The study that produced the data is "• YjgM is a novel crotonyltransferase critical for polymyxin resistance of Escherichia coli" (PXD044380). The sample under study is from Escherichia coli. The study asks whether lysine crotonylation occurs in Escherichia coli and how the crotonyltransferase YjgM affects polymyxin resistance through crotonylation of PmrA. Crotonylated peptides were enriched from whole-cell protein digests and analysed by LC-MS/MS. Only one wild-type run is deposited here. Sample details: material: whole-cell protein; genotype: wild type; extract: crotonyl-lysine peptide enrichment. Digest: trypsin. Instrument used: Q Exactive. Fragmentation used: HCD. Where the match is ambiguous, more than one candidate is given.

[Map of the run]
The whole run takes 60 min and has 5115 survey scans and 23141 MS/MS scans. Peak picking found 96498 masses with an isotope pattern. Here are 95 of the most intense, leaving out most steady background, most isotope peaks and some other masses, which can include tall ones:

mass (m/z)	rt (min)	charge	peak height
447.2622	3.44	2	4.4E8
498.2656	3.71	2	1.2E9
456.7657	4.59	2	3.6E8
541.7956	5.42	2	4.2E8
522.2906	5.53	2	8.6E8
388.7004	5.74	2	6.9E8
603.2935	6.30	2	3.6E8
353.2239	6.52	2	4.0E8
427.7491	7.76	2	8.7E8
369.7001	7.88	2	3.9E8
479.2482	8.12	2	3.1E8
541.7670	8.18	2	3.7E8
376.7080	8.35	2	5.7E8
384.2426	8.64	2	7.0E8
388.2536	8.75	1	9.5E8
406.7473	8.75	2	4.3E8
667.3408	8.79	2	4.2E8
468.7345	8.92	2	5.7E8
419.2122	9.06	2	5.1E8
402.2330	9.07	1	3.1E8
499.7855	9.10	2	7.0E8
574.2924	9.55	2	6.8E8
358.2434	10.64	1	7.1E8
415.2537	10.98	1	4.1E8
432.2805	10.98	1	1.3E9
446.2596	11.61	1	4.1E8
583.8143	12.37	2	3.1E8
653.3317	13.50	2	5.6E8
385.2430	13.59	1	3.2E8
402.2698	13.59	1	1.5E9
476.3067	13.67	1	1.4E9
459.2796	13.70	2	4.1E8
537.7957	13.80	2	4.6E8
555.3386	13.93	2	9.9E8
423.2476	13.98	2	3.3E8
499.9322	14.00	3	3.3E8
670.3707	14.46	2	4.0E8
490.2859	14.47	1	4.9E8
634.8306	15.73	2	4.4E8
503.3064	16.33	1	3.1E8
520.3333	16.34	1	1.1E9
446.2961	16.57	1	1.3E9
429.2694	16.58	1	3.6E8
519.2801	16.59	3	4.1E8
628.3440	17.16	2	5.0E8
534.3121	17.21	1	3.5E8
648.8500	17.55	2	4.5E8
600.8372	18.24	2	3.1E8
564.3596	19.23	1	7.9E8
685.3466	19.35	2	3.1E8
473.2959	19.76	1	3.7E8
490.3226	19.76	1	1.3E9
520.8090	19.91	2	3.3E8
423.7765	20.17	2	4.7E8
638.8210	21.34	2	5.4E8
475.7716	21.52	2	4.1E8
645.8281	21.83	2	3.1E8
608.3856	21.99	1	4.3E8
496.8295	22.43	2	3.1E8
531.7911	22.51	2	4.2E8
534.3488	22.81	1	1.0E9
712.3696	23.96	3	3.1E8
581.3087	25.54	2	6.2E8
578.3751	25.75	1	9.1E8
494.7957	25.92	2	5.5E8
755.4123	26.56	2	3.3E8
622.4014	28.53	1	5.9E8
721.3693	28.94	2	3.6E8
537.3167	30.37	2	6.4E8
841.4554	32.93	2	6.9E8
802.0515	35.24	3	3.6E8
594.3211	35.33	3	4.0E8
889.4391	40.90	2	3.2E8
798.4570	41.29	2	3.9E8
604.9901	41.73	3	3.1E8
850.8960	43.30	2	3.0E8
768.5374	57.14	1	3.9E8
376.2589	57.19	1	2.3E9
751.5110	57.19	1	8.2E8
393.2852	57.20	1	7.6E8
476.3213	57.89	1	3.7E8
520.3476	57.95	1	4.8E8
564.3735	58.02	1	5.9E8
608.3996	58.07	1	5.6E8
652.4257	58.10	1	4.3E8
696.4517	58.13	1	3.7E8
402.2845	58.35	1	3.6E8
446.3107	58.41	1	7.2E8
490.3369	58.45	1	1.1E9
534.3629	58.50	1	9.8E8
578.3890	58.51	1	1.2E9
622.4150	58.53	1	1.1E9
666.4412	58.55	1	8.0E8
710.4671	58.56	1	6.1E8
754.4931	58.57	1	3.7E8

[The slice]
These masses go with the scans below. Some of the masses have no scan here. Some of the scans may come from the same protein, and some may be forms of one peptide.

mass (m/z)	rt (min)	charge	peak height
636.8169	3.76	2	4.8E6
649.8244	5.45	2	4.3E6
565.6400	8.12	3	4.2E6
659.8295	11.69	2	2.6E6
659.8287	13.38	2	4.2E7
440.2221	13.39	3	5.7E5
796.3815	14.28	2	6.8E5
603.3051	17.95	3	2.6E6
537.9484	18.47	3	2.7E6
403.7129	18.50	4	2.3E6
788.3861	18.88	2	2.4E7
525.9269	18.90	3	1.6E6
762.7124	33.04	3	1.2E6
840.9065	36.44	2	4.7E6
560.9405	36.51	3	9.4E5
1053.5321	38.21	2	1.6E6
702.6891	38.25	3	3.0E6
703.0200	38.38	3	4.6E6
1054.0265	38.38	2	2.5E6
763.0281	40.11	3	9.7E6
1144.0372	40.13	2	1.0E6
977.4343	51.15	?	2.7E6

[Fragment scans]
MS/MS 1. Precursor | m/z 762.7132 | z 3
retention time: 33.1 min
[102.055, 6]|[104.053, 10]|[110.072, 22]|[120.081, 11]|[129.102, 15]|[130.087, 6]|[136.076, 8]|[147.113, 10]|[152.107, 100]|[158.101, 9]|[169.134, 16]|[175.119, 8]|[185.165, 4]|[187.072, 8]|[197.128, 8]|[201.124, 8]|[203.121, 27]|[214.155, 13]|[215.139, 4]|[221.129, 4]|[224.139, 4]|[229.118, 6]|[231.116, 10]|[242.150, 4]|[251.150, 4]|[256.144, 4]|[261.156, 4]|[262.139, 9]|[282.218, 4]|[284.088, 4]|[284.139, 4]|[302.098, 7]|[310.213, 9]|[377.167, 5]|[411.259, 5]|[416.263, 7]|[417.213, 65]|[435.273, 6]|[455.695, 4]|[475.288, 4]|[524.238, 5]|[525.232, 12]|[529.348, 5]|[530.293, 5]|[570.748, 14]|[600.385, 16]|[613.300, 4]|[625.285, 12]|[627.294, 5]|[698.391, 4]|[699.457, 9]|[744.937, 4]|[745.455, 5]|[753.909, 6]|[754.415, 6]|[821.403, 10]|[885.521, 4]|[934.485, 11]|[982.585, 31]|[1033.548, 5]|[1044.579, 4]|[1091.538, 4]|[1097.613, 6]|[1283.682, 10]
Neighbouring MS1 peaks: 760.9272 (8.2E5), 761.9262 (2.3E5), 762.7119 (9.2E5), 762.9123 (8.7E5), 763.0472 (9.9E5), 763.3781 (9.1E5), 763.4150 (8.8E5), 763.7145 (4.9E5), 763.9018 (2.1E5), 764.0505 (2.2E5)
Identified fragments: y1 +K = 147.113, y2 +D = 262.139, y3 +D = 377.167, y4 +F = 524.238, y5 +T = 625.285, y6 +K[+68.0262] = 821.403, y7 +I = 934.485, y8 +V = 1033.548, b2 +MV = 231.116, b10^2 = 570.748, b11^2 +I = 627.294, y1-H2O = 129.102, y1-NH3 = 130.087, a2 = 203.121, int. IK[+68.0262]T = 411.259, imm(M) = 104.053, imm(H) = 110.072, imm(F) = 120.081
Plausible peptides:
  MVTFHTNHGDIVIK[+68.0262]TFDDK, 99%
From: Peptidyl-prolyl cis-trans isomerase B (ppiB, P23869)

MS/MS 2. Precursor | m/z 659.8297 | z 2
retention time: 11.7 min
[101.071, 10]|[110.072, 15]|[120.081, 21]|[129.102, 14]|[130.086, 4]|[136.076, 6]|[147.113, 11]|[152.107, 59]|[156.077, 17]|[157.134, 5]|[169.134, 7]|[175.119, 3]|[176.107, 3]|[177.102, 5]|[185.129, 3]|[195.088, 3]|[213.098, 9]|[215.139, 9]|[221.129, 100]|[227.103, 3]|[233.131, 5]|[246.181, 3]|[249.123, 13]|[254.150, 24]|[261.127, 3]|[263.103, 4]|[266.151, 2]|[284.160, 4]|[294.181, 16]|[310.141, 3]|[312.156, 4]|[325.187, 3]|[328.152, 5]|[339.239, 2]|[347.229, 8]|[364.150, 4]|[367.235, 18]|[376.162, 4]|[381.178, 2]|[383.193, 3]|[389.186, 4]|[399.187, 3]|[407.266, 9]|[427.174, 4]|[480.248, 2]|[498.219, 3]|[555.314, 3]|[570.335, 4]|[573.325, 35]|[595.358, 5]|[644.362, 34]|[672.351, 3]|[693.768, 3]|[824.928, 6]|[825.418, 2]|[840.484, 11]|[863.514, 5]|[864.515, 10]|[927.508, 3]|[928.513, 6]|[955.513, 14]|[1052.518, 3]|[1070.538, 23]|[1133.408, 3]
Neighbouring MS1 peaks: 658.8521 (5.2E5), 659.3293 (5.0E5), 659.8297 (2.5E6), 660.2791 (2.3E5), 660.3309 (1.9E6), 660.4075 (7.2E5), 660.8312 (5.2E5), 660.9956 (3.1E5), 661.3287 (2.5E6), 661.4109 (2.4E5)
Identified fragments: y1 +K = 147.113, y2 +V = 246.181, y3 +T = 347.229, y5 +PE = 573.325, y6 +A = 644.362, y7 +K[+68.0262] = 840.484, y8 +D = 955.513, y9 +D = 1070.538, b2 +TF = 249.123, b3 +D = 364.150, y1-H2O = 129.102, y1-NH3 = 130.086, y5-H2O = 555.314, y9-H2O = 1052.518, a2 = 221.129, int. PE = 227.103, int. FD = 263.103, int. DK[+68.0262]-CO = 284.160, int. PET-H2O = 310.141, int. DK[+68.0262] = 312.156, int. PET = 328.152, int. DK[+68.0262]A = 383.193, int. APET = 399.187, int. DK[+68.0262]AP = 480.248, int. DDK[+68.0262]A = 498.219, imm(F) = 120.081
Plausible peptides:
  TFDDK[+68.0262]APETVK, 99%
From: Peptidyl-prolyl cis-trans isomerase B (ppiB, P23869)

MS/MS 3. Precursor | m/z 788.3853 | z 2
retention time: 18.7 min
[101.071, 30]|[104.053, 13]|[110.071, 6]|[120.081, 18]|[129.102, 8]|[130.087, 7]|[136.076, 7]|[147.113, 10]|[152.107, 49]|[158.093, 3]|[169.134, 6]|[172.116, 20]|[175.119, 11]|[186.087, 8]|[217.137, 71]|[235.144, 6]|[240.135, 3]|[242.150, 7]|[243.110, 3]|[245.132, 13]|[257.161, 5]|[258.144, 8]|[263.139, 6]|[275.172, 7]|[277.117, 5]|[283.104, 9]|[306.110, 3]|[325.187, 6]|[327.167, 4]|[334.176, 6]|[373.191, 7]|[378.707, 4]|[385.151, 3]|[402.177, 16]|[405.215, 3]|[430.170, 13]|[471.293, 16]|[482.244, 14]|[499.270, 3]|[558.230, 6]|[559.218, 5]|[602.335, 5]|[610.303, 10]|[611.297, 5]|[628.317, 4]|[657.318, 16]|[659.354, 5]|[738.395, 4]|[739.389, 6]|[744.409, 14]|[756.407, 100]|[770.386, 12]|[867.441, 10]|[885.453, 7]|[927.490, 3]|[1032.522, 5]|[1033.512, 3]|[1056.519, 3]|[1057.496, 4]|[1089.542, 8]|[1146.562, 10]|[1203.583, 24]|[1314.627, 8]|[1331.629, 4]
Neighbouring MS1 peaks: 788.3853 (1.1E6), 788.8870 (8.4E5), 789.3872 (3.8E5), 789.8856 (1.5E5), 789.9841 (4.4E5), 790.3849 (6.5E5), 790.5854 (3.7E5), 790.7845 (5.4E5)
Identified fragments: y1 +K = 147.113, y2 +Q = 275.172, y3 +K[+68.0262] = 471.293, y4 +M = 602.335, y5 +G = 659.354, y6 +P = 756.407, y7 +E = 885.453, y8 +F = 1032.522, y9 +G = 1089.542, y10 +G = 1146.562, y11 +G = 1203.583, b2 +MI = 245.132, b3 +Q = 373.191, y1-H2O = 129.102, y1-NH3 = 130.087, y2-H2O = 257.161, y2-NH3 = 258.144, y7-H2O = 867.441, y12-H2O^2 = 657.318, a2 = 217.137, int. QG-CO = 158.093, int. QG = 186.087, int. IQ = 242.150, int. QGG = 243.110, int. FE = 277.117, int. K[+68.0262]Q = 325.187, int. PGMK[+68.0262] = 482.244, int. PGMK[+68.0262]Q = 610.303, imm(Q) = 101.071, imm(M) = 104.053, imm(F) = 120.081
Plausible peptides:
  MIQGGGFEPGMK[+68.0262]QK, 90%
From: Peptidyl-prolyl cis-trans isomerase B (ppiB, P23869)

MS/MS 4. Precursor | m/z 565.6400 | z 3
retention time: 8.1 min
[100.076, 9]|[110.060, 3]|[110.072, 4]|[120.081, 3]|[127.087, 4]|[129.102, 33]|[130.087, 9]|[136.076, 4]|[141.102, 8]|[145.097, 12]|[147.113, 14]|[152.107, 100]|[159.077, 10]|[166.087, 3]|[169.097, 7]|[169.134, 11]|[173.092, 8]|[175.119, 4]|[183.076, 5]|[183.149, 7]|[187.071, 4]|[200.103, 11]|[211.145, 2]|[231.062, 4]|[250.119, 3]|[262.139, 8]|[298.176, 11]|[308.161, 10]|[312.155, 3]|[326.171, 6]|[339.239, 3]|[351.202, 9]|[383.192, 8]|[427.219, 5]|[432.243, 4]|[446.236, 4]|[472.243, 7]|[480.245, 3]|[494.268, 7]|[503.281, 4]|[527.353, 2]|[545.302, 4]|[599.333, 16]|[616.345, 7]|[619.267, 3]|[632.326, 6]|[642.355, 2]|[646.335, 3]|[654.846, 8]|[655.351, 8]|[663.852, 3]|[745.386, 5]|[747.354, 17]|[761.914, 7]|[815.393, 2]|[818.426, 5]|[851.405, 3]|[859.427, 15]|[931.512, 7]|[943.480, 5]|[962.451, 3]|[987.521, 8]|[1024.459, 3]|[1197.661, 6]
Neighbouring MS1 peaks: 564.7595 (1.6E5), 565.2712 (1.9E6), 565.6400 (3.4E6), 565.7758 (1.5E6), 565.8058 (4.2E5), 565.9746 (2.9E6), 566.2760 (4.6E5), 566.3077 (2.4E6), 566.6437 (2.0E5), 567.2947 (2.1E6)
Identified fragments: y1 +K = 147.113, y5 = 545.302, y6 +A = 616.345, y7 +E = 745.386, y8 +N = 859.427, y9 +K = 987.521, y9^2 = 494.268, y11 +PI = 1197.661, y11^2 = 599.333, y12^2 +E = 663.852, y13^2 +K[+68.0262] = 761.914, b2 +AT = 173.092, y1-H2O = 129.102, y1-NH3 = 130.087, y12-H2O^2 = 654.846, b3-H2O = 351.202, b4-H2O = 480.245, a2 = 145.097, int. PIK = 339.239, int. TK[+68.0262]E = 427.219, y12-H2O^2+i = 655.351
Plausible peptides:
  ATK[+68.0262]EPIKNEANNGLK, 99%
From: Peptidyl-prolyl cis-trans isomerase B (ppiB, P23869)

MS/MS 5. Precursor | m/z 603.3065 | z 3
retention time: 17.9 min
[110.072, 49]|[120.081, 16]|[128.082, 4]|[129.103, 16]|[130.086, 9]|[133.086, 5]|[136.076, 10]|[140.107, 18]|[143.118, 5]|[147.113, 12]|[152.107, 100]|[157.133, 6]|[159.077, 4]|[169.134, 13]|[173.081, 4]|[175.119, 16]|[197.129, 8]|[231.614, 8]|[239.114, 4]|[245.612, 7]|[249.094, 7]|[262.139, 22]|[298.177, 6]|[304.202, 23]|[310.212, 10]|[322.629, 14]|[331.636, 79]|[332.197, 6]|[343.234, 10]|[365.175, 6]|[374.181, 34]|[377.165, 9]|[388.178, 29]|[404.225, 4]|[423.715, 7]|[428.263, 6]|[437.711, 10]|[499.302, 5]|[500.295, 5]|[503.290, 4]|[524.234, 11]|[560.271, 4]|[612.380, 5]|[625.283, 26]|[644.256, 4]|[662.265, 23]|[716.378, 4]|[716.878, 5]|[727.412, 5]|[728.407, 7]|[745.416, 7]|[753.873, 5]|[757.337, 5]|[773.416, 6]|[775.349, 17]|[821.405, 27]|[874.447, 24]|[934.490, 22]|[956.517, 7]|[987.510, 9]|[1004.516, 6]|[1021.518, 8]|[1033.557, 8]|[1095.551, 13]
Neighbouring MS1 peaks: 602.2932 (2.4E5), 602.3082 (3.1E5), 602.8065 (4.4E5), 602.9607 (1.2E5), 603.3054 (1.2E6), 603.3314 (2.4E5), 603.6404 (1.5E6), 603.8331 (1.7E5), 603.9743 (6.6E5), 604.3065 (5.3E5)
Compared with scan 1, the neutral mass is about 478.22 Da lighter. Shared peaks include that scan's y1, y2, y3, y4, y5, y6, y7 and y8. Shifted by that mass, divided by the ion's charge: that scan's b10^2 to 331.636 (b6^2 here), b11^2 to 388.178 (b7^2 here).
Identified fragments: y1 +K = 147.113, y2 +D = 262.139, y3 +D = 377.165, y4 +F = 524.234, y5 +T = 625.283, y6 +K[+68.0262] = 821.405, y7 +I = 934.490, y8 +V = 1033.557, b2 +HT = 239.114, b4^2 +NH = 245.612, b6 +GD = 662.265, b6^2 = 331.636, b7 +I = 775.349, b7^2 = 388.178, b8^2 +V = 437.711, b9 +I = 987.510, b12^2 +K[+68.0262]TF = 716.378, y1-H2O = 129.103, y1-NH3 = 130.086, b6-H2O = 644.256, b6-H2O^2 = 322.629, b7-H2O = 757.337, int. K[+68.0262]T = 298.177, int. IK[+68.0262] = 310.212, int. K[+68.0262]TFD = 560.271, imm(H) = 110.072, imm(F) = 120.081, b12^2+i = 716.878
Plausible peptides:
  HTNHGDIVIK[+68.0262]TFDDK, 90%
From: Peptidyl-prolyl cis-trans isomerase B (ppiB, P23869)

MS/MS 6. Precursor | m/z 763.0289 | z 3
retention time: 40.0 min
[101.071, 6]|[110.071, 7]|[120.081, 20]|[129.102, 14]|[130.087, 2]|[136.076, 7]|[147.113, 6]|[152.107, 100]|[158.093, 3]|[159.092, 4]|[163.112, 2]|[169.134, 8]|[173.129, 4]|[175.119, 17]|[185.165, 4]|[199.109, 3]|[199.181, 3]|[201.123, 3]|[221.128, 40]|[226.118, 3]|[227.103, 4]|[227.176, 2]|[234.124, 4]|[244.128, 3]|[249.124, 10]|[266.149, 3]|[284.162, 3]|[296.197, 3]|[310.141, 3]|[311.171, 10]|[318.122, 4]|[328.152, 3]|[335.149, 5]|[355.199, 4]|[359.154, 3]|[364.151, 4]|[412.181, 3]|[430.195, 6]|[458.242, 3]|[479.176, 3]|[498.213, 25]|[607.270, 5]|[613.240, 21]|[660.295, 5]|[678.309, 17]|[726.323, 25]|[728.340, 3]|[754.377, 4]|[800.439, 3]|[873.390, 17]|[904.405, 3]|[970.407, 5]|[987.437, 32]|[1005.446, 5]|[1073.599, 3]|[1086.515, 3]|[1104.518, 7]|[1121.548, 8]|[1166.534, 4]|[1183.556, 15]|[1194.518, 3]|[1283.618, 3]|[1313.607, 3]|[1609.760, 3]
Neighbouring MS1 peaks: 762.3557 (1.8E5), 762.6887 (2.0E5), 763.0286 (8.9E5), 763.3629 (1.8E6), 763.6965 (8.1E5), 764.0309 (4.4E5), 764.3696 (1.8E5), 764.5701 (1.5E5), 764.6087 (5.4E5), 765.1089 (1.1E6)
Identified fragments: y1 +R = 175.119, y2 +C[+57.0215] = 335.149, y3 +Y = 498.213, y4 +D = 613.240, y5 +L = 726.323, y6 +F = 873.390, y7 +N = 987.437, y8 +K[+68.0262] = 1183.556, y12 = 1609.760, b2 +TF = 249.124, b3 +D = 364.151, b4 +D = 479.176, b5 +K = 607.270, b6 +A = 678.309, b8 +PE = 904.405, b9 +T = 1005.446, b10 +V = 1104.518, y1-NH3 = 158.093, y2-NH3 = 318.122, y7-NH3 = 970.407, y8-NH3 = 1166.534, b6-H2O = 660.295, b10-H2O = 1086.515, b11-NH3 = 1283.618, a2 = 221.128, int. TV-CO = 173.129, int. PE-CO = 199.109, int. TV = 201.123, int. PE = 227.103, int. DK = 244.128, int. VK[+68.0262] = 296.197, int. PET-H2O = 310.141, int. K[+68.0262]N = 311.171, int. PET = 328.152, int. DDK = 359.154, int. DDKA = 430.195, int. K[+68.0262]NF = 458.242, imm(F) = 120.081, imm(Y) = 136.076
Plausible peptides:
  TFDDKAPETVK[+68.0262]NFLDYC[+57.0215]R, 99%
From: Peptidyl-prolyl cis-trans isomerase B (ppiB, P23869)

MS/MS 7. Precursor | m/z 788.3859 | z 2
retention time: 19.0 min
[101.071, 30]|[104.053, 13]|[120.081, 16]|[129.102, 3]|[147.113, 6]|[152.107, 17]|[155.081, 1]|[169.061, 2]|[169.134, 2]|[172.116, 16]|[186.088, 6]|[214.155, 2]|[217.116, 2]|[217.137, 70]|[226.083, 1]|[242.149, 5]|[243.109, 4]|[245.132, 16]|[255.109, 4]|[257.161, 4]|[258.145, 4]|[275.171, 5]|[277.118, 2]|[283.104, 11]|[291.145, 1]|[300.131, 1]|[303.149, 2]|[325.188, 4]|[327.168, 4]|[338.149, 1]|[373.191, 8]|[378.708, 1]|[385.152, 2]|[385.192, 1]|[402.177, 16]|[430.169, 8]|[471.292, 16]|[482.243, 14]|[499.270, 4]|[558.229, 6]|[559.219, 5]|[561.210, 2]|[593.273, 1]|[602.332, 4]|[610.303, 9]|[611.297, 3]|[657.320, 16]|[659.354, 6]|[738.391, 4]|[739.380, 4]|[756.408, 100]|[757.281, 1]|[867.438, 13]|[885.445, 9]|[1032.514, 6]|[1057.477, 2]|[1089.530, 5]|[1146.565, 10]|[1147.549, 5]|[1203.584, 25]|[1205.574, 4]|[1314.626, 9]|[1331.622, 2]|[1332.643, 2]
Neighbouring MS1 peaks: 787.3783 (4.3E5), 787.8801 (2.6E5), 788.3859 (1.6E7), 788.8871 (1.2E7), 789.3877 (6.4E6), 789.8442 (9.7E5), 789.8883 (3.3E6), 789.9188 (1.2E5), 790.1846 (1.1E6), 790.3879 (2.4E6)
The same precursor as scan 3 and at about the same time. Recurring here: that scan's y4, y5, y6, y7, y8, y9, y10 and y11.
Identified fragments: y1 +K = 147.113, y2 +Q = 275.171, y3 +K[+68.0262] = 471.292, y4 +M = 602.332, y5 +G = 659.354, y6 +P = 756.408, y7 +E = 885.445, y8 +F = 1032.514, y9 +G = 1089.530, y10 +G = 1146.565, y11 +G = 1203.584, y12 +Q = 1331.622, b2 +MI = 245.132, b3 +Q = 373.191, y1-H2O = 129.102, y2-H2O = 257.161, y2-NH3 = 258.145, y6-NH3 = 739.380, y7-H2O = 867.438, y12-NH3 = 1314.626, y12-H2O^2 = 657.320, a2 = 217.137, int. PG = 155.081, int. QG = 186.088, int. IQ-CO = 214.155, int. IQ = 242.149, int. QGG = 243.109, int. FE = 277.118, int. QGGG = 300.131, int. K[+68.0262]Q = 325.188, int. GMK[+68.0262] = 385.192, int. PGMK[+68.0262] = 482.243, int. PGMK[+68.0262]Q = 610.303, imm(Q) = 101.071, imm(M) = 104.053, imm(F) = 120.081
Plausible peptides:
  MIQGGGFEPGMK[+68.0262]QK, 90%
From: Peptidyl-prolyl cis-trans isomerase B (ppiB, P23869)

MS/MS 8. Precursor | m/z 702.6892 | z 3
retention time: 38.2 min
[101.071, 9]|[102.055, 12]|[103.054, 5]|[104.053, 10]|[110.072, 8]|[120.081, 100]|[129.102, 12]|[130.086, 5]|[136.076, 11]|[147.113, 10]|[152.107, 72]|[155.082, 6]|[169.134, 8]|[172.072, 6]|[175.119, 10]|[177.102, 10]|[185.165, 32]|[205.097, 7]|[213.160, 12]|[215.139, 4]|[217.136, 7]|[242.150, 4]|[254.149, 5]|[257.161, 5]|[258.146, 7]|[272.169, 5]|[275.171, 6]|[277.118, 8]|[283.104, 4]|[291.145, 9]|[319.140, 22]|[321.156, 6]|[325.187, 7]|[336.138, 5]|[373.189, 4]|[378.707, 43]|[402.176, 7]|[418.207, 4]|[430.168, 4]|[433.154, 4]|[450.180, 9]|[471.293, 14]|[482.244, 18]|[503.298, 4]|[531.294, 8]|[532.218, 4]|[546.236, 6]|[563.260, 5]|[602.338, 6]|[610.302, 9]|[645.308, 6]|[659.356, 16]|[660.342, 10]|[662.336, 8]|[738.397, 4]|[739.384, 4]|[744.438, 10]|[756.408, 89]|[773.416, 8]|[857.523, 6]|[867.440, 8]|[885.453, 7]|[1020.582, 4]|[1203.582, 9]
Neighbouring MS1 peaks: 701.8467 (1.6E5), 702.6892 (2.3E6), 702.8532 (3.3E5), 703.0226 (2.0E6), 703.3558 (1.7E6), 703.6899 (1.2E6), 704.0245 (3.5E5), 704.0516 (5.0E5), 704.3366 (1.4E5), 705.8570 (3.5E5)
Against scan 7, the neutral mass is about 530.29 Da heavier. Shared peaks include scan 7's y1, y2, y3, y4, y5, y6, y7 and y11.
Identified fragments: y1 +K = 147.113, y2 +Q = 275.171, y3 +K[+68.0262] = 471.293, y4 +M = 602.338, y5 +G = 659.356, y6 +P = 756.408, y6^2 = 378.707, y7 +E = 885.453, y11 = 1203.582, b2 +VI = 213.160, b5 +NGF = 531.294, b6 +M = 662.336, y1-H2O = 129.102, y1-NH3 = 130.086, y2-H2O = 257.161, y2-NH3 = 258.146, y6-NH3 = 739.384, y7-H2O = 867.440, b6-NH3 = 645.308, a2 = 185.165, a5 = 503.298, int. PG = 155.082, int. NG = 172.072, int. GF-CO = 177.102, int. GF = 205.097, int. IQ = 242.150, int. FE = 277.118, int. NGF = 319.140, int. K[+68.0262]Q = 325.187, int. GFM = 336.138, int. MIQ = 373.189, int. NGFM = 450.180, int. PGMK[+68.0262] = 482.244, int. PGMK[+68.0262]Q = 610.302, imm(Q) = 101.071, imm(E) = 102.055, imm(M) = 104.053, imm(F) = 120.081
Plausible peptides:
  VINGFMIQGGGFEPGMK[+68.0262]QK, 99%
From: Peptidyl-prolyl cis-trans isomerase B (ppiB, P23869)

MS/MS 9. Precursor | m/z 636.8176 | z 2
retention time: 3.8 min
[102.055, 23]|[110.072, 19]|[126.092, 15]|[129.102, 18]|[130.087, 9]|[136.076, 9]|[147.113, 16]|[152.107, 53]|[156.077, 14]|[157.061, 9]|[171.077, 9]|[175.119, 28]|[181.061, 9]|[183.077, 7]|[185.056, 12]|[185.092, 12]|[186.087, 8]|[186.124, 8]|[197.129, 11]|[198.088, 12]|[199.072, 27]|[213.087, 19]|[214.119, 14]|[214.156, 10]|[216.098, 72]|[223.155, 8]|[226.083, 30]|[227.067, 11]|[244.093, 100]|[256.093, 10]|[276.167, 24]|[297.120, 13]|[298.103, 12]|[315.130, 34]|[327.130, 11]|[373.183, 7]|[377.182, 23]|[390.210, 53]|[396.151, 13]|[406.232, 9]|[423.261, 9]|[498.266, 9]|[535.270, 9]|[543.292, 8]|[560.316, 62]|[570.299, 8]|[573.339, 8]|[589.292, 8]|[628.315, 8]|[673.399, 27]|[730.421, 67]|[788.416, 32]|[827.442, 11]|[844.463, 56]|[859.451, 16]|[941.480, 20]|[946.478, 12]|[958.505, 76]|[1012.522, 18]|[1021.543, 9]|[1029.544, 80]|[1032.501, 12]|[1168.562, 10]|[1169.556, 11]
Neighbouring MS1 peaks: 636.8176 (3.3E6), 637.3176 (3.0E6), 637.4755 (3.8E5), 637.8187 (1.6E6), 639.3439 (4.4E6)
Identified fragments: y1 +R = 175.119, y2 +T = 276.167, y3 +N = 390.210, y4 +K[+42.0106] = 560.316, y5 +L = 673.399, y6 +G = 730.421, y7 +N = 844.463, y8 +N = 958.505, y9 +A = 1029.544, b2 +NE = 244.093, b3 +A = 315.130, y3-NH3 = 373.183, y4-NH3 = 543.292, y7-NH3 = 827.442, y8-NH3 = 941.480, y9-NH3 = 1012.522, b2-H2O = 226.083, b2-NH3 = 227.067, b3-H2O = 297.120, b3-NH3 = 298.103, a2 = 216.098, int. AN = 186.087, imm(E) = 102.055, imm(K(ac)-NH3) = 126.092
Plausible peptides:
  NEANNGLK[+42.0106]NTR, 90%
From: Peptidyl-prolyl cis-trans isomerase B (ppiB, P23869)

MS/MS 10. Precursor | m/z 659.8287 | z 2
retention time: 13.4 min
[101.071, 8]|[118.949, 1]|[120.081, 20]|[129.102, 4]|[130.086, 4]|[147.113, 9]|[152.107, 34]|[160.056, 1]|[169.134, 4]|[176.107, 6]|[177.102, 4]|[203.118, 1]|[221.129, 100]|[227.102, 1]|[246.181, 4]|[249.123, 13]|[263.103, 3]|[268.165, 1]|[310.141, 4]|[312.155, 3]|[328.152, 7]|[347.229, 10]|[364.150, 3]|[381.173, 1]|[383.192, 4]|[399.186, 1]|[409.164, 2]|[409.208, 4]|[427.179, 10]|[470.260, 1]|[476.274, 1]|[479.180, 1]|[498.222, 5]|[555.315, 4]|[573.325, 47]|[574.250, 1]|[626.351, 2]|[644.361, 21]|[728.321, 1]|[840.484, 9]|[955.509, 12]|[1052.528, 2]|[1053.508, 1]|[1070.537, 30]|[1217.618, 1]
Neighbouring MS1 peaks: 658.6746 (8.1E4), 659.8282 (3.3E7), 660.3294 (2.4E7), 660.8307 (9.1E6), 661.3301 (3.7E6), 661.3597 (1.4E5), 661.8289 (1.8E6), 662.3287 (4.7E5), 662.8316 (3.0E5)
Same precursor as scan 2, but 2 min later. The peaks in common include that scan's y1, y2, y3, y5, y6, y7, y8 and y9.
Identified fragments: y1 +K = 147.113, y2 +V = 246.181, y3 +T = 347.229, y4 +E = 476.274, y5 +P = 573.325, y6 +A = 644.361, y7 +K[+68.0262] = 840.484, y8 +D = 955.509, y9 +D = 1070.537, b2 +TF = 249.123, b3 +D = 364.150, b4 +D = 479.180, y1-H2O = 129.102, y1-NH3 = 130.086, y5-H2O = 555.315, y6-H2O = 626.351, y9-H2O = 1052.528, y9-NH3 = 1053.508, b6-H2O = 728.321, a2 = 221.129, int. PE = 227.102, int. FD = 263.103, int. K[+68.0262]A = 268.165, int. PET-H2O = 310.141, int. DK[+68.0262] = 312.155, int. PET = 328.152, int. DK[+68.0262]A = 383.192, int. APET = 399.186, int. DDK[+68.0262]A = 498.222, int. FDDK[+68.0262] = 574.250, imm(F) = 120.081
Plausible peptides:
  TFDDK[+68.0262]APETVK, 99%
From: Peptidyl-prolyl cis-trans isomerase B (ppiB, P23869)

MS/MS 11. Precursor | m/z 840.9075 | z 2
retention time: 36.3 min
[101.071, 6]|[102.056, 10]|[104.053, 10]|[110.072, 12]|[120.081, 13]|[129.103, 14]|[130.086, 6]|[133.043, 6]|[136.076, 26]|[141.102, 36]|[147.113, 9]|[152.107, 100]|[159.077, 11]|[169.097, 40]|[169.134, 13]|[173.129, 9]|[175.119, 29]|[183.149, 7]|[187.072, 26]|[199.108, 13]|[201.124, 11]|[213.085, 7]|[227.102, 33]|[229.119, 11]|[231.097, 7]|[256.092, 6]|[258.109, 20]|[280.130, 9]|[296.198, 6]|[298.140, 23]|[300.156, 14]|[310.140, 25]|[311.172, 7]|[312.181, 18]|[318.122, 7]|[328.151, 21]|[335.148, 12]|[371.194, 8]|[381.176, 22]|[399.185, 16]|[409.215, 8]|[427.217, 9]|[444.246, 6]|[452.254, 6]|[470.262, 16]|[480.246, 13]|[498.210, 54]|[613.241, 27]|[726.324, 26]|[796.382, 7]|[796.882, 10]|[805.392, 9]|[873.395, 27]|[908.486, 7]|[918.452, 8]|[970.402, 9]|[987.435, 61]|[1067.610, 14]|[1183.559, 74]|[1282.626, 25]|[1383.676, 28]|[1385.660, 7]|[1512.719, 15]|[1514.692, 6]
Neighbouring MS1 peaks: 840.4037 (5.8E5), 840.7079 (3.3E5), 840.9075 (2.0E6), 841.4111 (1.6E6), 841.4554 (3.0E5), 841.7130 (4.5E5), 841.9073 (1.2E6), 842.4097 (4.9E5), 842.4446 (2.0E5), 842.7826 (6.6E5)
Relative to scan 6, the neutral mass is about 606.26 Da lighter. The peaks in common include scan 6's y1, y2, y3, y4, y5, y6, y7 and y8. Moved by the same mass: that scan's b8 to 298.140 (b3 here), b9 to 399.185 (b4 here).
Identified fragments: y1 +R = 175.119, y2 +C[+57.0215] = 335.148, y3 +Y = 498.210, y4 +D = 613.241, y5 +L = 726.324, y6 +F = 873.395, y7 +N = 987.435, y8 +K[+68.0262] = 1183.559, y9 +V = 1282.626, y10 +T = 1383.676, y11 +E = 1512.719, y12^2 +P = 805.392, b2 +AP = 169.097, b3 +E = 298.140, b4 +T = 399.185, y2-NH3 = 318.122, y7-NH3 = 970.402, y12-H2O^2 = 796.382, y12-NH3^2 = 796.882, b3-H2O = 280.130, b4-H2O = 381.176, b5-H2O = 480.246, a2 = 141.102, a4 = 371.194, int. TV-CO = 173.129, int. PE-CO = 199.108, int. TV = 201.124, int. ET-H2O = 213.085, int. PE = 227.102, int. LD = 229.119, int. ET = 231.097, int. VK[+68.0262] = 296.198, int. PET-H2O = 310.140, int. K[+68.0262]N = 311.172, int. PET = 328.151, int. PETV = 427.217, imm(E) = 102.056, imm(F) = 120.081, imm(C(cam)) = 133.043, imm(Y) = 136.076
Plausible peptides:
  APETVK[+68.0262]NFLDYC[+57.0215]R, 99%
From: Peptidyl-prolyl cis-trans isomerase B (ppiB, P23869)

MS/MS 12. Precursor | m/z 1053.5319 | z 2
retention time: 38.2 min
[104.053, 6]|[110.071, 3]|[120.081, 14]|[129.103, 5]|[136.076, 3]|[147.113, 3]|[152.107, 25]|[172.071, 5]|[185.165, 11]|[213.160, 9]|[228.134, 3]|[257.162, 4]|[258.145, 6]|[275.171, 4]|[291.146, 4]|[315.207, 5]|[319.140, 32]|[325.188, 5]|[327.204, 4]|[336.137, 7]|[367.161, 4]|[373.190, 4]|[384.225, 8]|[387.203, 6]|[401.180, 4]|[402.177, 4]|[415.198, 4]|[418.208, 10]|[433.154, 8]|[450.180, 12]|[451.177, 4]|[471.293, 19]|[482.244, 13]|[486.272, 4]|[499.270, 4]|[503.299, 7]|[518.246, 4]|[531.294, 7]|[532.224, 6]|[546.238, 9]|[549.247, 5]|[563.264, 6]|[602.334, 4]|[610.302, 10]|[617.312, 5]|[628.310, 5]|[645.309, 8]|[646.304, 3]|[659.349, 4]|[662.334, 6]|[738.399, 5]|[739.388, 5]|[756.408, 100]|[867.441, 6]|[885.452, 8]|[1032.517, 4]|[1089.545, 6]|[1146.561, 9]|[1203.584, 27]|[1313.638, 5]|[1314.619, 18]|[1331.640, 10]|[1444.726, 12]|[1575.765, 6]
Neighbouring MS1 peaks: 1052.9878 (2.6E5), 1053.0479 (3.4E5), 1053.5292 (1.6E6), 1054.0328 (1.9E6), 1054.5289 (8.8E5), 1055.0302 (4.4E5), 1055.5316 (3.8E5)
Same neutral mass as scan 8, at another charge and at about the same time. Shared peaks include that scan's y1, y2, y3, y4, y5, y6, y7 and y11.
Identified fragments: y1 +K = 147.113, y2 +Q = 275.171, y3 +K[+68.0262] = 471.293, y4 +M = 602.334, y5 +G = 659.349, y6 +P = 756.408, y7 +E = 885.452, y8 +F = 1032.517, y9 +G = 1089.545, y10 +G = 1146.561, y11 +G = 1203.584, y12 +Q = 1331.640, y13 +I = 1444.726, y14 +M = 1575.765, b2 +VI = 213.160, b3 +N = 327.204, b4 +G = 384.225, b5 +F = 531.294, b6 +M = 662.334, y1-H2O = 129.103, y2-H2O = 257.162, y2-NH3 = 258.145, y6-NH3 = 739.388, y7-H2O = 867.441, y12-H2O = 1313.638, y12-NH3 = 1314.619, b6-NH3 = 645.309, a2 = 185.165, a5 = 503.299, int. NG = 172.071, int. IN = 228.134, int. NGF = 319.140, int. K[+68.0262]Q = 325.188, int. GFM = 336.137, int. MIQ = 373.190, int. NGFM = 450.180, int. PGMK[+68.0262] = 482.244, int. PGMK[+68.0262]Q = 610.302, imm(M) = 104.053, imm(F) = 120.081
Plausible peptides:
  VINGFMIQGGGFEPGMK[+68.0262]QK, 99%
From: Peptidyl-prolyl cis-trans isomerase B (ppiB, P23869)

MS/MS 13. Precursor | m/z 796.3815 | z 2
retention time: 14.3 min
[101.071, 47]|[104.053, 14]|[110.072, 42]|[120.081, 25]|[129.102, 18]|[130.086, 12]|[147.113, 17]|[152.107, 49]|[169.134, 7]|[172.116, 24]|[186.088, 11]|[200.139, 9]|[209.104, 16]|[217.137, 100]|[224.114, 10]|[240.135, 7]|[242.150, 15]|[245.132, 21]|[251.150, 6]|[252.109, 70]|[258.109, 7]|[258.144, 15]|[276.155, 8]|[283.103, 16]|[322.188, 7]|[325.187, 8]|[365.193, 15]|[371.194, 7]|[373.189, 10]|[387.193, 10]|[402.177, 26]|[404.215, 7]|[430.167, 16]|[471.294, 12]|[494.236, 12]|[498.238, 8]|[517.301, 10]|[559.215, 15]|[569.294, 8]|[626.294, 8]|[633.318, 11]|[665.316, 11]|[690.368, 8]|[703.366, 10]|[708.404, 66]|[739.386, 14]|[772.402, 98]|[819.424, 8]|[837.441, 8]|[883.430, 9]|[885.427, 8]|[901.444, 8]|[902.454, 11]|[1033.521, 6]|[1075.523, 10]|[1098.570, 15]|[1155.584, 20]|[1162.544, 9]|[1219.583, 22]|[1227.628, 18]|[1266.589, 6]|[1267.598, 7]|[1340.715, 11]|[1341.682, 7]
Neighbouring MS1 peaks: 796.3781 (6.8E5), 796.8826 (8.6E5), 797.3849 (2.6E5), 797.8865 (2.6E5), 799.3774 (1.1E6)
Relative to scan 7, this peptide measures about 15.99 Da heavier. Shared peaks include scan 7's b2, b3, y1 and y3. Shifted by that mass: that scan's y6 to 772.402, y7 to 901.444, y10 to 1162.544, y11 to 1219.583.
Identified fragments: y1 +K = 147.113, y3 +K[+68.0262]Q = 471.294, y6 +PGM[+15.9949] = 772.402, y7 +E = 901.444, y10 +GGF = 1162.544, y11 +G = 1219.583, b2 +MI = 245.132, b3 +Q = 373.189, y1-H2O = 129.102, y1-NH3 = 130.086, y2-NH3 = 258.144, y6-CH4SO = 708.404, y7-H2O = 883.430, y11-CH4SO = 1155.584, y12-H2O^2 = 665.316, a2 = 217.137, int. PGM[+15.9949]K[+68.0262] = 498.238, int. PGM[+15.9949]K[+68.0262]Q = 626.294, imm(Q) = 101.071, imm(M) = 104.053, imm(F) = 120.081
Plausible peptides:
  MIQGGGFEPGM[+15.9949]K[+68.0262]QK, 85%
From: Peptidyl-prolyl cis-trans isomerase B (ppiB, P23869)

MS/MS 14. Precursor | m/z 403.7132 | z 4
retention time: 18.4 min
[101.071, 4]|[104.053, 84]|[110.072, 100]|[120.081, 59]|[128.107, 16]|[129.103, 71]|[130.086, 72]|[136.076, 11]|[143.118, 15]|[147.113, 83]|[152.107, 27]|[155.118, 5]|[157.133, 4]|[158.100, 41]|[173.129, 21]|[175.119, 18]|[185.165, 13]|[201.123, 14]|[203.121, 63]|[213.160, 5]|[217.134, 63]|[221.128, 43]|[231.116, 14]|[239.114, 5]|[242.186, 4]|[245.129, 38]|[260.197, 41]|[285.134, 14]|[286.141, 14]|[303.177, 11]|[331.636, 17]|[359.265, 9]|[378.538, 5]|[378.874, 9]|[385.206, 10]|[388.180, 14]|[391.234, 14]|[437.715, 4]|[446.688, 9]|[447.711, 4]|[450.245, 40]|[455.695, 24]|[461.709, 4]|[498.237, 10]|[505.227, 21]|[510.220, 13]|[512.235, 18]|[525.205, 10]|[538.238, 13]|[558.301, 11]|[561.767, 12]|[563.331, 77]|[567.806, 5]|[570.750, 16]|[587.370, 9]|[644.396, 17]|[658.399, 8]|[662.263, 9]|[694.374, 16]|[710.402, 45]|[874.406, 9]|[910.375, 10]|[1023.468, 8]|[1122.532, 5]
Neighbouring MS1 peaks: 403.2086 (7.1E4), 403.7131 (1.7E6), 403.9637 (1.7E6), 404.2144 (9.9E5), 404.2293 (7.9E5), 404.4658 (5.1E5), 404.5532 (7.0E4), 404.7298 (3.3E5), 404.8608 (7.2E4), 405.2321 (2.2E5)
Against scan 1, this peptide measures about 674.29 Da lighter. Shared peaks include that scan's b2, b10^2 and y1. Moved by the same mass: that scan's y7 to 260.197 (y2 here).
Identified fragments: y1 +K = 147.113, y2 +I = 260.197, y3 +V = 359.265, y5 +DI = 587.370, y6 +G = 644.396, y7^2 +H = 391.234, y10^3 +HTN = 378.538, b2 +MV = 231.116, b10^2 = 570.750, y1-H2O = 129.103, y1-NH3 = 130.086, y2-H2O = 242.186, y10-H2O^2 = 558.301, a2 = 203.121, int. VT-CO = 173.129, int. IV-CO = 185.165, int. VT = 201.123, int. IV = 213.160, int. HT = 239.114, int. FH = 285.134, int. GDI = 286.141, int. GDIV = 385.206, imm(M) = 104.053, imm(H) = 110.072, imm(F) = 120.081
Plausible peptides:
  MVTFHTNHGDIVIK, 99%
From: Peptidyl-prolyl cis-trans isomerase B (ppiB, P23869)

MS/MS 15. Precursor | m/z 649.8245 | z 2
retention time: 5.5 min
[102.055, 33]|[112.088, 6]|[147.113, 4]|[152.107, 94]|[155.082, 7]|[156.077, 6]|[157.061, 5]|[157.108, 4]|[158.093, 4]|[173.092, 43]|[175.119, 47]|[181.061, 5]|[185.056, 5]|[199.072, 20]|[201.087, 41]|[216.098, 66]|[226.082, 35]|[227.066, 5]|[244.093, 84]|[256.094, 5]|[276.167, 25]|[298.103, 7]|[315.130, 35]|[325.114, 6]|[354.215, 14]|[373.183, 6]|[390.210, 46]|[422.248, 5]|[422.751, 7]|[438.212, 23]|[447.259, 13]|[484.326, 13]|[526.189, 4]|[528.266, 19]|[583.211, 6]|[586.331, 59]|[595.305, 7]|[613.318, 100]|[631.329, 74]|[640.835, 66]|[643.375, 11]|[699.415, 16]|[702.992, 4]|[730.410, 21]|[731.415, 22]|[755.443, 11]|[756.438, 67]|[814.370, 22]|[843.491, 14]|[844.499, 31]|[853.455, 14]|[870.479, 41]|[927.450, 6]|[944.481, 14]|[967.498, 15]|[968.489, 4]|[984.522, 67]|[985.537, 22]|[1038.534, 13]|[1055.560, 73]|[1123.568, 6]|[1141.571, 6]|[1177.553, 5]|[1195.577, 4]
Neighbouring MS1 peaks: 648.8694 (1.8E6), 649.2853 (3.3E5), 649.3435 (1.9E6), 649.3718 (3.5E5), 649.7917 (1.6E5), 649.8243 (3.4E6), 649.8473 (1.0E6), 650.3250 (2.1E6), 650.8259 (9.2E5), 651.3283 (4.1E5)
Against scan 9, the neutral mass is about 26.01 Da heavier. Shared peaks include that scan's b2, b3, y1, y2 and y3. Moved by the same mass: that scan's y4 to 586.331, y5 to 699.415, y6 to 756.438, y7 to 870.479, y8 to 984.522.
Identified fragments: y1 +R = 175.119, y2 +T = 276.167, y3 +N = 390.210, y4 +K[+68.0262] = 586.331, y5 +L = 699.415, y6 +G = 756.438, y7 +N = 870.479, y8 +N = 984.522, y9 +A = 1055.560, b2 +NE = 244.093, b3 +A = 315.130, y1-H2O = 157.108, y1-NH3 = 158.093, y3-NH3 = 373.183, y7-NH3 = 853.455, y8-NH3 = 967.498, y9-NH3 = 1038.534, b2-H2O = 226.082, b2-NH3 = 227.066, b3-NH3 = 298.103, b5-NH3 = 526.189, b6-NH3 = 583.211, a2 = 216.098, int. EA-CO = 173.092, int. EA = 201.087, imm(E) = 102.055, imm(R-NH3) = 112.088
Plausible peptides:
  NEANNGLK[+68.0262]NTR, 99%
From: Peptidyl-prolyl cis-trans isomerase B (ppiB, P23869)

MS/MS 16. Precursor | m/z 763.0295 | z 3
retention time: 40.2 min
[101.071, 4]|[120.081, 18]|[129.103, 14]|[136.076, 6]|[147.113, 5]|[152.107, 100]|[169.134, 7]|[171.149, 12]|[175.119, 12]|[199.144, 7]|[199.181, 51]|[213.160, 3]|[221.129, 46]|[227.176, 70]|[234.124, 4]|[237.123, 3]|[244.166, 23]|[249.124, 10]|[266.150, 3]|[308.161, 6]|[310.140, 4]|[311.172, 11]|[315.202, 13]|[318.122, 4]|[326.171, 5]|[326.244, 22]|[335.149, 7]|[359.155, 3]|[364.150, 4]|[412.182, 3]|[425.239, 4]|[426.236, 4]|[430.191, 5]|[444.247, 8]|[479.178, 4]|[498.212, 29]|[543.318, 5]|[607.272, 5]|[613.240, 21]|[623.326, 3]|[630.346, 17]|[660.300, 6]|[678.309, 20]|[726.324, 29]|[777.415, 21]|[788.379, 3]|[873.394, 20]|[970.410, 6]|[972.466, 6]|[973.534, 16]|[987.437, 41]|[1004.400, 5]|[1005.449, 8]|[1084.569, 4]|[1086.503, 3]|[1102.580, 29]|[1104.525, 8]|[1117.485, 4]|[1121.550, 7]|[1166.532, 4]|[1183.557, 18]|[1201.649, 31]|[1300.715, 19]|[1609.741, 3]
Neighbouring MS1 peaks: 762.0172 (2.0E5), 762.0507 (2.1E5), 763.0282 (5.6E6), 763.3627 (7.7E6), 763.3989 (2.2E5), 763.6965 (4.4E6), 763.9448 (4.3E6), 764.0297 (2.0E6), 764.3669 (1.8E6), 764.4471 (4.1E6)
Same precursor as scan 6 and at about the same time. Recurring here: that scan's y1, y2, y3, y4, y5, y6, y7 and y8.
Identified fragments: y1 +R = 175.119, y2 +C[+57.0215] = 335.149, y3 +Y = 498.212, y4 +D = 613.240, y5 +L = 726.324, y6 +F = 873.394, y7 +N = 987.437, y8 +K[+68.0262] = 1183.557, b2 +TF = 249.124, b3 +D = 364.150, b4 +D = 479.178, b5 +K = 607.272, b6 +A = 678.309, b9 +PET = 1005.449, b10 +V = 1104.525, y2-NH3 = 318.122, y7-NH3 = 970.410, y8-NH3 = 1166.532, b6-H2O = 660.300, b10-H2O = 1086.503, a2 = 221.129, int. DDK = 359.155, int. KAPE = 426.236, int. DDKA = 430.191, imm(F) = 120.081, imm(Y) = 136.076
Plausible peptides:
  TFDDKAPETVK[+68.0262]NFLDYC[+57.0215]R, 99%
From: Peptidyl-prolyl cis-trans isomerase B (ppiB, P23869)

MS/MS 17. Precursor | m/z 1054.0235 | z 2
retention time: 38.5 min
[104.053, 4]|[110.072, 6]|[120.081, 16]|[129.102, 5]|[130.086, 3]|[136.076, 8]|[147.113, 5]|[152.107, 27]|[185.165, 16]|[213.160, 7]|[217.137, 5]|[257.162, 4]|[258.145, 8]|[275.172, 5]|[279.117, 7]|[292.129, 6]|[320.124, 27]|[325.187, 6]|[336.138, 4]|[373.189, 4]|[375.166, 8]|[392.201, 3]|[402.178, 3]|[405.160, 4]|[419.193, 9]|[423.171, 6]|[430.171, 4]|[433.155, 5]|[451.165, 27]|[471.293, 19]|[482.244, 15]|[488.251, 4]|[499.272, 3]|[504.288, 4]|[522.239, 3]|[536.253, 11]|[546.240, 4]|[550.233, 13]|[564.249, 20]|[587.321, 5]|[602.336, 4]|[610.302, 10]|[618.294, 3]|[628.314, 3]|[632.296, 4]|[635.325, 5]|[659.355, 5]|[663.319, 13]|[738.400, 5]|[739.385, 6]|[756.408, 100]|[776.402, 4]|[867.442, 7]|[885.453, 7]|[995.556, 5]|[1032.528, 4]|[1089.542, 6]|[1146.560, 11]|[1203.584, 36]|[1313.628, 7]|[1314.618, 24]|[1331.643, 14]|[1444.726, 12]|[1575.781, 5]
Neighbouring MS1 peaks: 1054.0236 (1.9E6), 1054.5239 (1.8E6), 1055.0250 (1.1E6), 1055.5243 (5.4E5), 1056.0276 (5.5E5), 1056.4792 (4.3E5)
Against scan 12, this peptide measures about 0.98 Da heavier. Recurring here: that scan's y7, y8, y9, y10, y11, y12, y13 and y14. Shifted by that mass: that scan's b6 to 663.319.
Identified fragments: y1 +K = 147.113, y2 +Q = 275.172, y3 +K[+68.0262] = 471.293, y4 +M = 602.336, y5 +G = 659.355, y6 +P = 756.408, y7 +E = 885.453, y8 +F = 1032.528, y9 +G = 1089.542, y10 +G = 1146.560, y11 +G = 1203.584, y12 +Q = 1331.643, y13 +I = 1444.726, y14 +M = 1575.781, b2 +VI = 213.160, b6 = 663.319, b7 +I = 776.402, y1-H2O = 129.102, y1-NH3 = 130.086, y2-H2O = 257.162, y2-NH3 = 258.145, y6-NH3 = 739.385, y7-H2O = 867.442, y12-H2O = 1313.628, y12-NH3 = 1314.618, a2 = 185.165, a6 = 635.325, int. FM = 279.117, int. N[+0.9840]GF = 320.124, int. K[+68.0262]Q = 325.187, int. GFM = 336.138, int. MIQ = 373.189, int. FMI = 392.201, int. N[+0.9840]GFM = 451.165, int. PGMK[+68.0262] = 482.244, int. PGMK[+68.0262]Q = 610.302, imm(M) = 104.053, imm(F) = 120.081
Plausible peptides:
  VIN[+0.9840]GFMIQGGGFEPGMK[+68.0262]QK, 90%
From: Peptidyl-prolyl cis-trans isomerase B (ppiB, P23869)

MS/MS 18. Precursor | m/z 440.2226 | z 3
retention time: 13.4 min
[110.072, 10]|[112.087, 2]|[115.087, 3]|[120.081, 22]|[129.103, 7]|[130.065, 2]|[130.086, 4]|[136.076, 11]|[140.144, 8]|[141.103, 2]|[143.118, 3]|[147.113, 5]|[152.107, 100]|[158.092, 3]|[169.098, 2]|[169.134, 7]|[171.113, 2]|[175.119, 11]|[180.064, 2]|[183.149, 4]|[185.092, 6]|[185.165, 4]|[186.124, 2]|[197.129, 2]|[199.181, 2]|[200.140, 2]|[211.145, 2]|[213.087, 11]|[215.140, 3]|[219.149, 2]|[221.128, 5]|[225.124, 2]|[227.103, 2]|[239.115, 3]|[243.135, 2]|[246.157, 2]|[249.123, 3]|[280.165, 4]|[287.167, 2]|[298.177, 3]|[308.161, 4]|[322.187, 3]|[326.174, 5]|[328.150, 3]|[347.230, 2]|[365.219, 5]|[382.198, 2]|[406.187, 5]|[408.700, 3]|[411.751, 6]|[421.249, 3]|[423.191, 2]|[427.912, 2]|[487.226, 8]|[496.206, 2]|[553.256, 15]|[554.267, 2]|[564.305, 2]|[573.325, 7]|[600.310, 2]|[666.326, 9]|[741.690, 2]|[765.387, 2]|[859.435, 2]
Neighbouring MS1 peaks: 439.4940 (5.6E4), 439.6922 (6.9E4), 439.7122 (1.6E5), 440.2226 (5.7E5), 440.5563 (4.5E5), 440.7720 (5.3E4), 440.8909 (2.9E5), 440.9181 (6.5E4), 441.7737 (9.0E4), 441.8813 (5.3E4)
Same neutral mass as scan 2, at another charge, but 2 min later. Shared peaks include that scan's b2, y1, y3 and y5.
Identified fragments: y1 +K = 147.113, y3 +TV = 347.230, y5 +PE = 573.325, y5^2 = 287.167, b2 +TF = 249.123, y1-H2O = 129.103, y1-NH3 = 130.086, a2 = 221.128, imm(F) = 120.081
Plausible peptides:
  TFDDK[+68.0262]APETVK, 90%
From: Peptidyl-prolyl cis-trans isomerase B (ppiB, P23869)

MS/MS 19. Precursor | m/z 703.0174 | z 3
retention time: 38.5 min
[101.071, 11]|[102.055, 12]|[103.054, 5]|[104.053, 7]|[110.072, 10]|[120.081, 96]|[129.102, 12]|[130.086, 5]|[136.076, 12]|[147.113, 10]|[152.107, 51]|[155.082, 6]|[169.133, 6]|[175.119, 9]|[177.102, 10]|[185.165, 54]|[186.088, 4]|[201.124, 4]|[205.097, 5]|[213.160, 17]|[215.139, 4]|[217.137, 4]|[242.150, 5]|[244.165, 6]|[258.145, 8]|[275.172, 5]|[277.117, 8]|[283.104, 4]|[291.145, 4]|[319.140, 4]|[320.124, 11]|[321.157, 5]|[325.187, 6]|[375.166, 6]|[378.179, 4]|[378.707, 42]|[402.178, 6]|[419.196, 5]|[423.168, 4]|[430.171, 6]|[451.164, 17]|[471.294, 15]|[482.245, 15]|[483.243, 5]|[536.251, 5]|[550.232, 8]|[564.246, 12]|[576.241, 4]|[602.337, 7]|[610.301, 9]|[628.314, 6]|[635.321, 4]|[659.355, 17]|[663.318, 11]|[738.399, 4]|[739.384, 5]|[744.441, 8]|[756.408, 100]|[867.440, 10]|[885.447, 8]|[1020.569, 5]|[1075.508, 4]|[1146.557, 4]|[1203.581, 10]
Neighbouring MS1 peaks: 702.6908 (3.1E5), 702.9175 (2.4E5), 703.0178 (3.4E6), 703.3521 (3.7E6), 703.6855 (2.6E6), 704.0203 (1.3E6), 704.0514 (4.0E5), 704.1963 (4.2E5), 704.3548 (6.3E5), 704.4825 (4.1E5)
The same neutral mass as scan 17, at another charge and at about the same time. Shared peaks include scan 17's y2, y3, y4, y5, y6, y7, y10 and y11.
Identified fragments: y1 +K = 147.113, y2 +Q = 275.172, y3 +K[+68.0262] = 471.294, y4 +M = 602.337, y5 +G = 659.355, y6 +P = 756.408, y6^2 = 378.707, y7 +E = 885.447, y10 +GGF = 1146.557, y11 +G = 1203.581, b2 +VI = 213.160, b6 = 663.318, y1-H2O = 129.102, y1-NH3 = 130.086, y2-NH3 = 258.145, y6-NH3 = 739.384, y7-H2O = 867.440, a2 = 185.165, a6 = 635.321, int. PG = 155.082, int. GF-CO = 177.102, int. QG = 186.088, int. GF = 205.097, int. IQ = 242.150, int. FE = 277.117, int. GGGF = 319.140, int. N[+0.9840]GF = 320.124, int. K[+68.0262]Q = 325.187, int. N[+0.9840]GFM = 451.164, int. PGMK[+68.0262] = 482.245, int. PGMK[+68.0262]Q = 610.301, imm(Q) = 101.071, imm(E) = 102.055, imm(M) = 104.053, imm(F) = 120.081
Plausible peptides:
  VIN[+0.9840]GFMIQGGGFEPGMK[+68.0262]QK, 90%
From: Peptidyl-prolyl cis-trans isomerase B (ppiB, P23869)

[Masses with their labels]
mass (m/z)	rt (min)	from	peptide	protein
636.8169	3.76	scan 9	NEANNGLK[+42.0106]NTR	ppiB
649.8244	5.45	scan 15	NEANNGLK[+68.0262]NTR	ppiB
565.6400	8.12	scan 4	ATK[+68.0262]EPIKNEANNGLK	ppiB
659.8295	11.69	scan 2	TFDDK[+68.0262]APETVK	ppiB
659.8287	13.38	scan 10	TFDDK[+68.0262]APETVK	ppiB
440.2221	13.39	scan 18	TFDDK[+68.0262]APETVK	ppiB
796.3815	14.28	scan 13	MIQGGGFEPGM[+15.9949]K[+68.0262]QK	ppiB
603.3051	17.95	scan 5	HTNHGDIVIK[+68.0262]TFDDK	ppiB
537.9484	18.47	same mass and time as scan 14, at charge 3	MVTFHTNHGDIVIK	ppiB
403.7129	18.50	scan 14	MVTFHTNHGDIVIK	ppiB
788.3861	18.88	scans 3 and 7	MIQGGGFEPGMK[+68.0262]QK	ppiB
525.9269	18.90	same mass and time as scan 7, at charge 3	MIQGGGFEPGMK[+68.0262]QK	ppiB
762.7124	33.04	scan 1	MVTFHTNHGDIVIK[+68.0262]TFDDK	ppiB
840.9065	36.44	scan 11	APETVK[+68.0262]NFLDYC[+57.0215]R	ppiB
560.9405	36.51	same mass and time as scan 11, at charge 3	APETVK[+68.0262]NFLDYC[+57.0215]R	ppiB
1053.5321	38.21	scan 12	VINGFMIQGGGFEPGMK[+68.0262]QK	ppiB
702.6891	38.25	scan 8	VINGFMIQGGGFEPGMK[+68.0262]QK	ppiB
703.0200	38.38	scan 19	VIN[+0.9840]GFMIQGGGFEPGMK[+68.0262]QK	ppiB
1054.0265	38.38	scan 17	VIN[+0.9840]GFMIQGGGFEPGMK[+68.0262]QK	ppiB
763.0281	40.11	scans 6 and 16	TFDDKAPETVK[+68.0262]NFLDYC[+57.0215]R	ppiB
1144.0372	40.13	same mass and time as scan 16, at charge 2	TFDDKAPETVK[+68.0262]NFLDYC[+57.0215]R	ppiB
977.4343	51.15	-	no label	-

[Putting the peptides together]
- Scans 1, 2, 3, 4, 5, 6, 7, 8, 9, 10, 11, 12, 13, 14, 15, 16, 17, 18 and 19: 10 peptides of Peptidyl-prolyl cis-trans isomerase B (ppiB, P23869). These scans cover residues 1-32 and 44-80 of its 164 residues.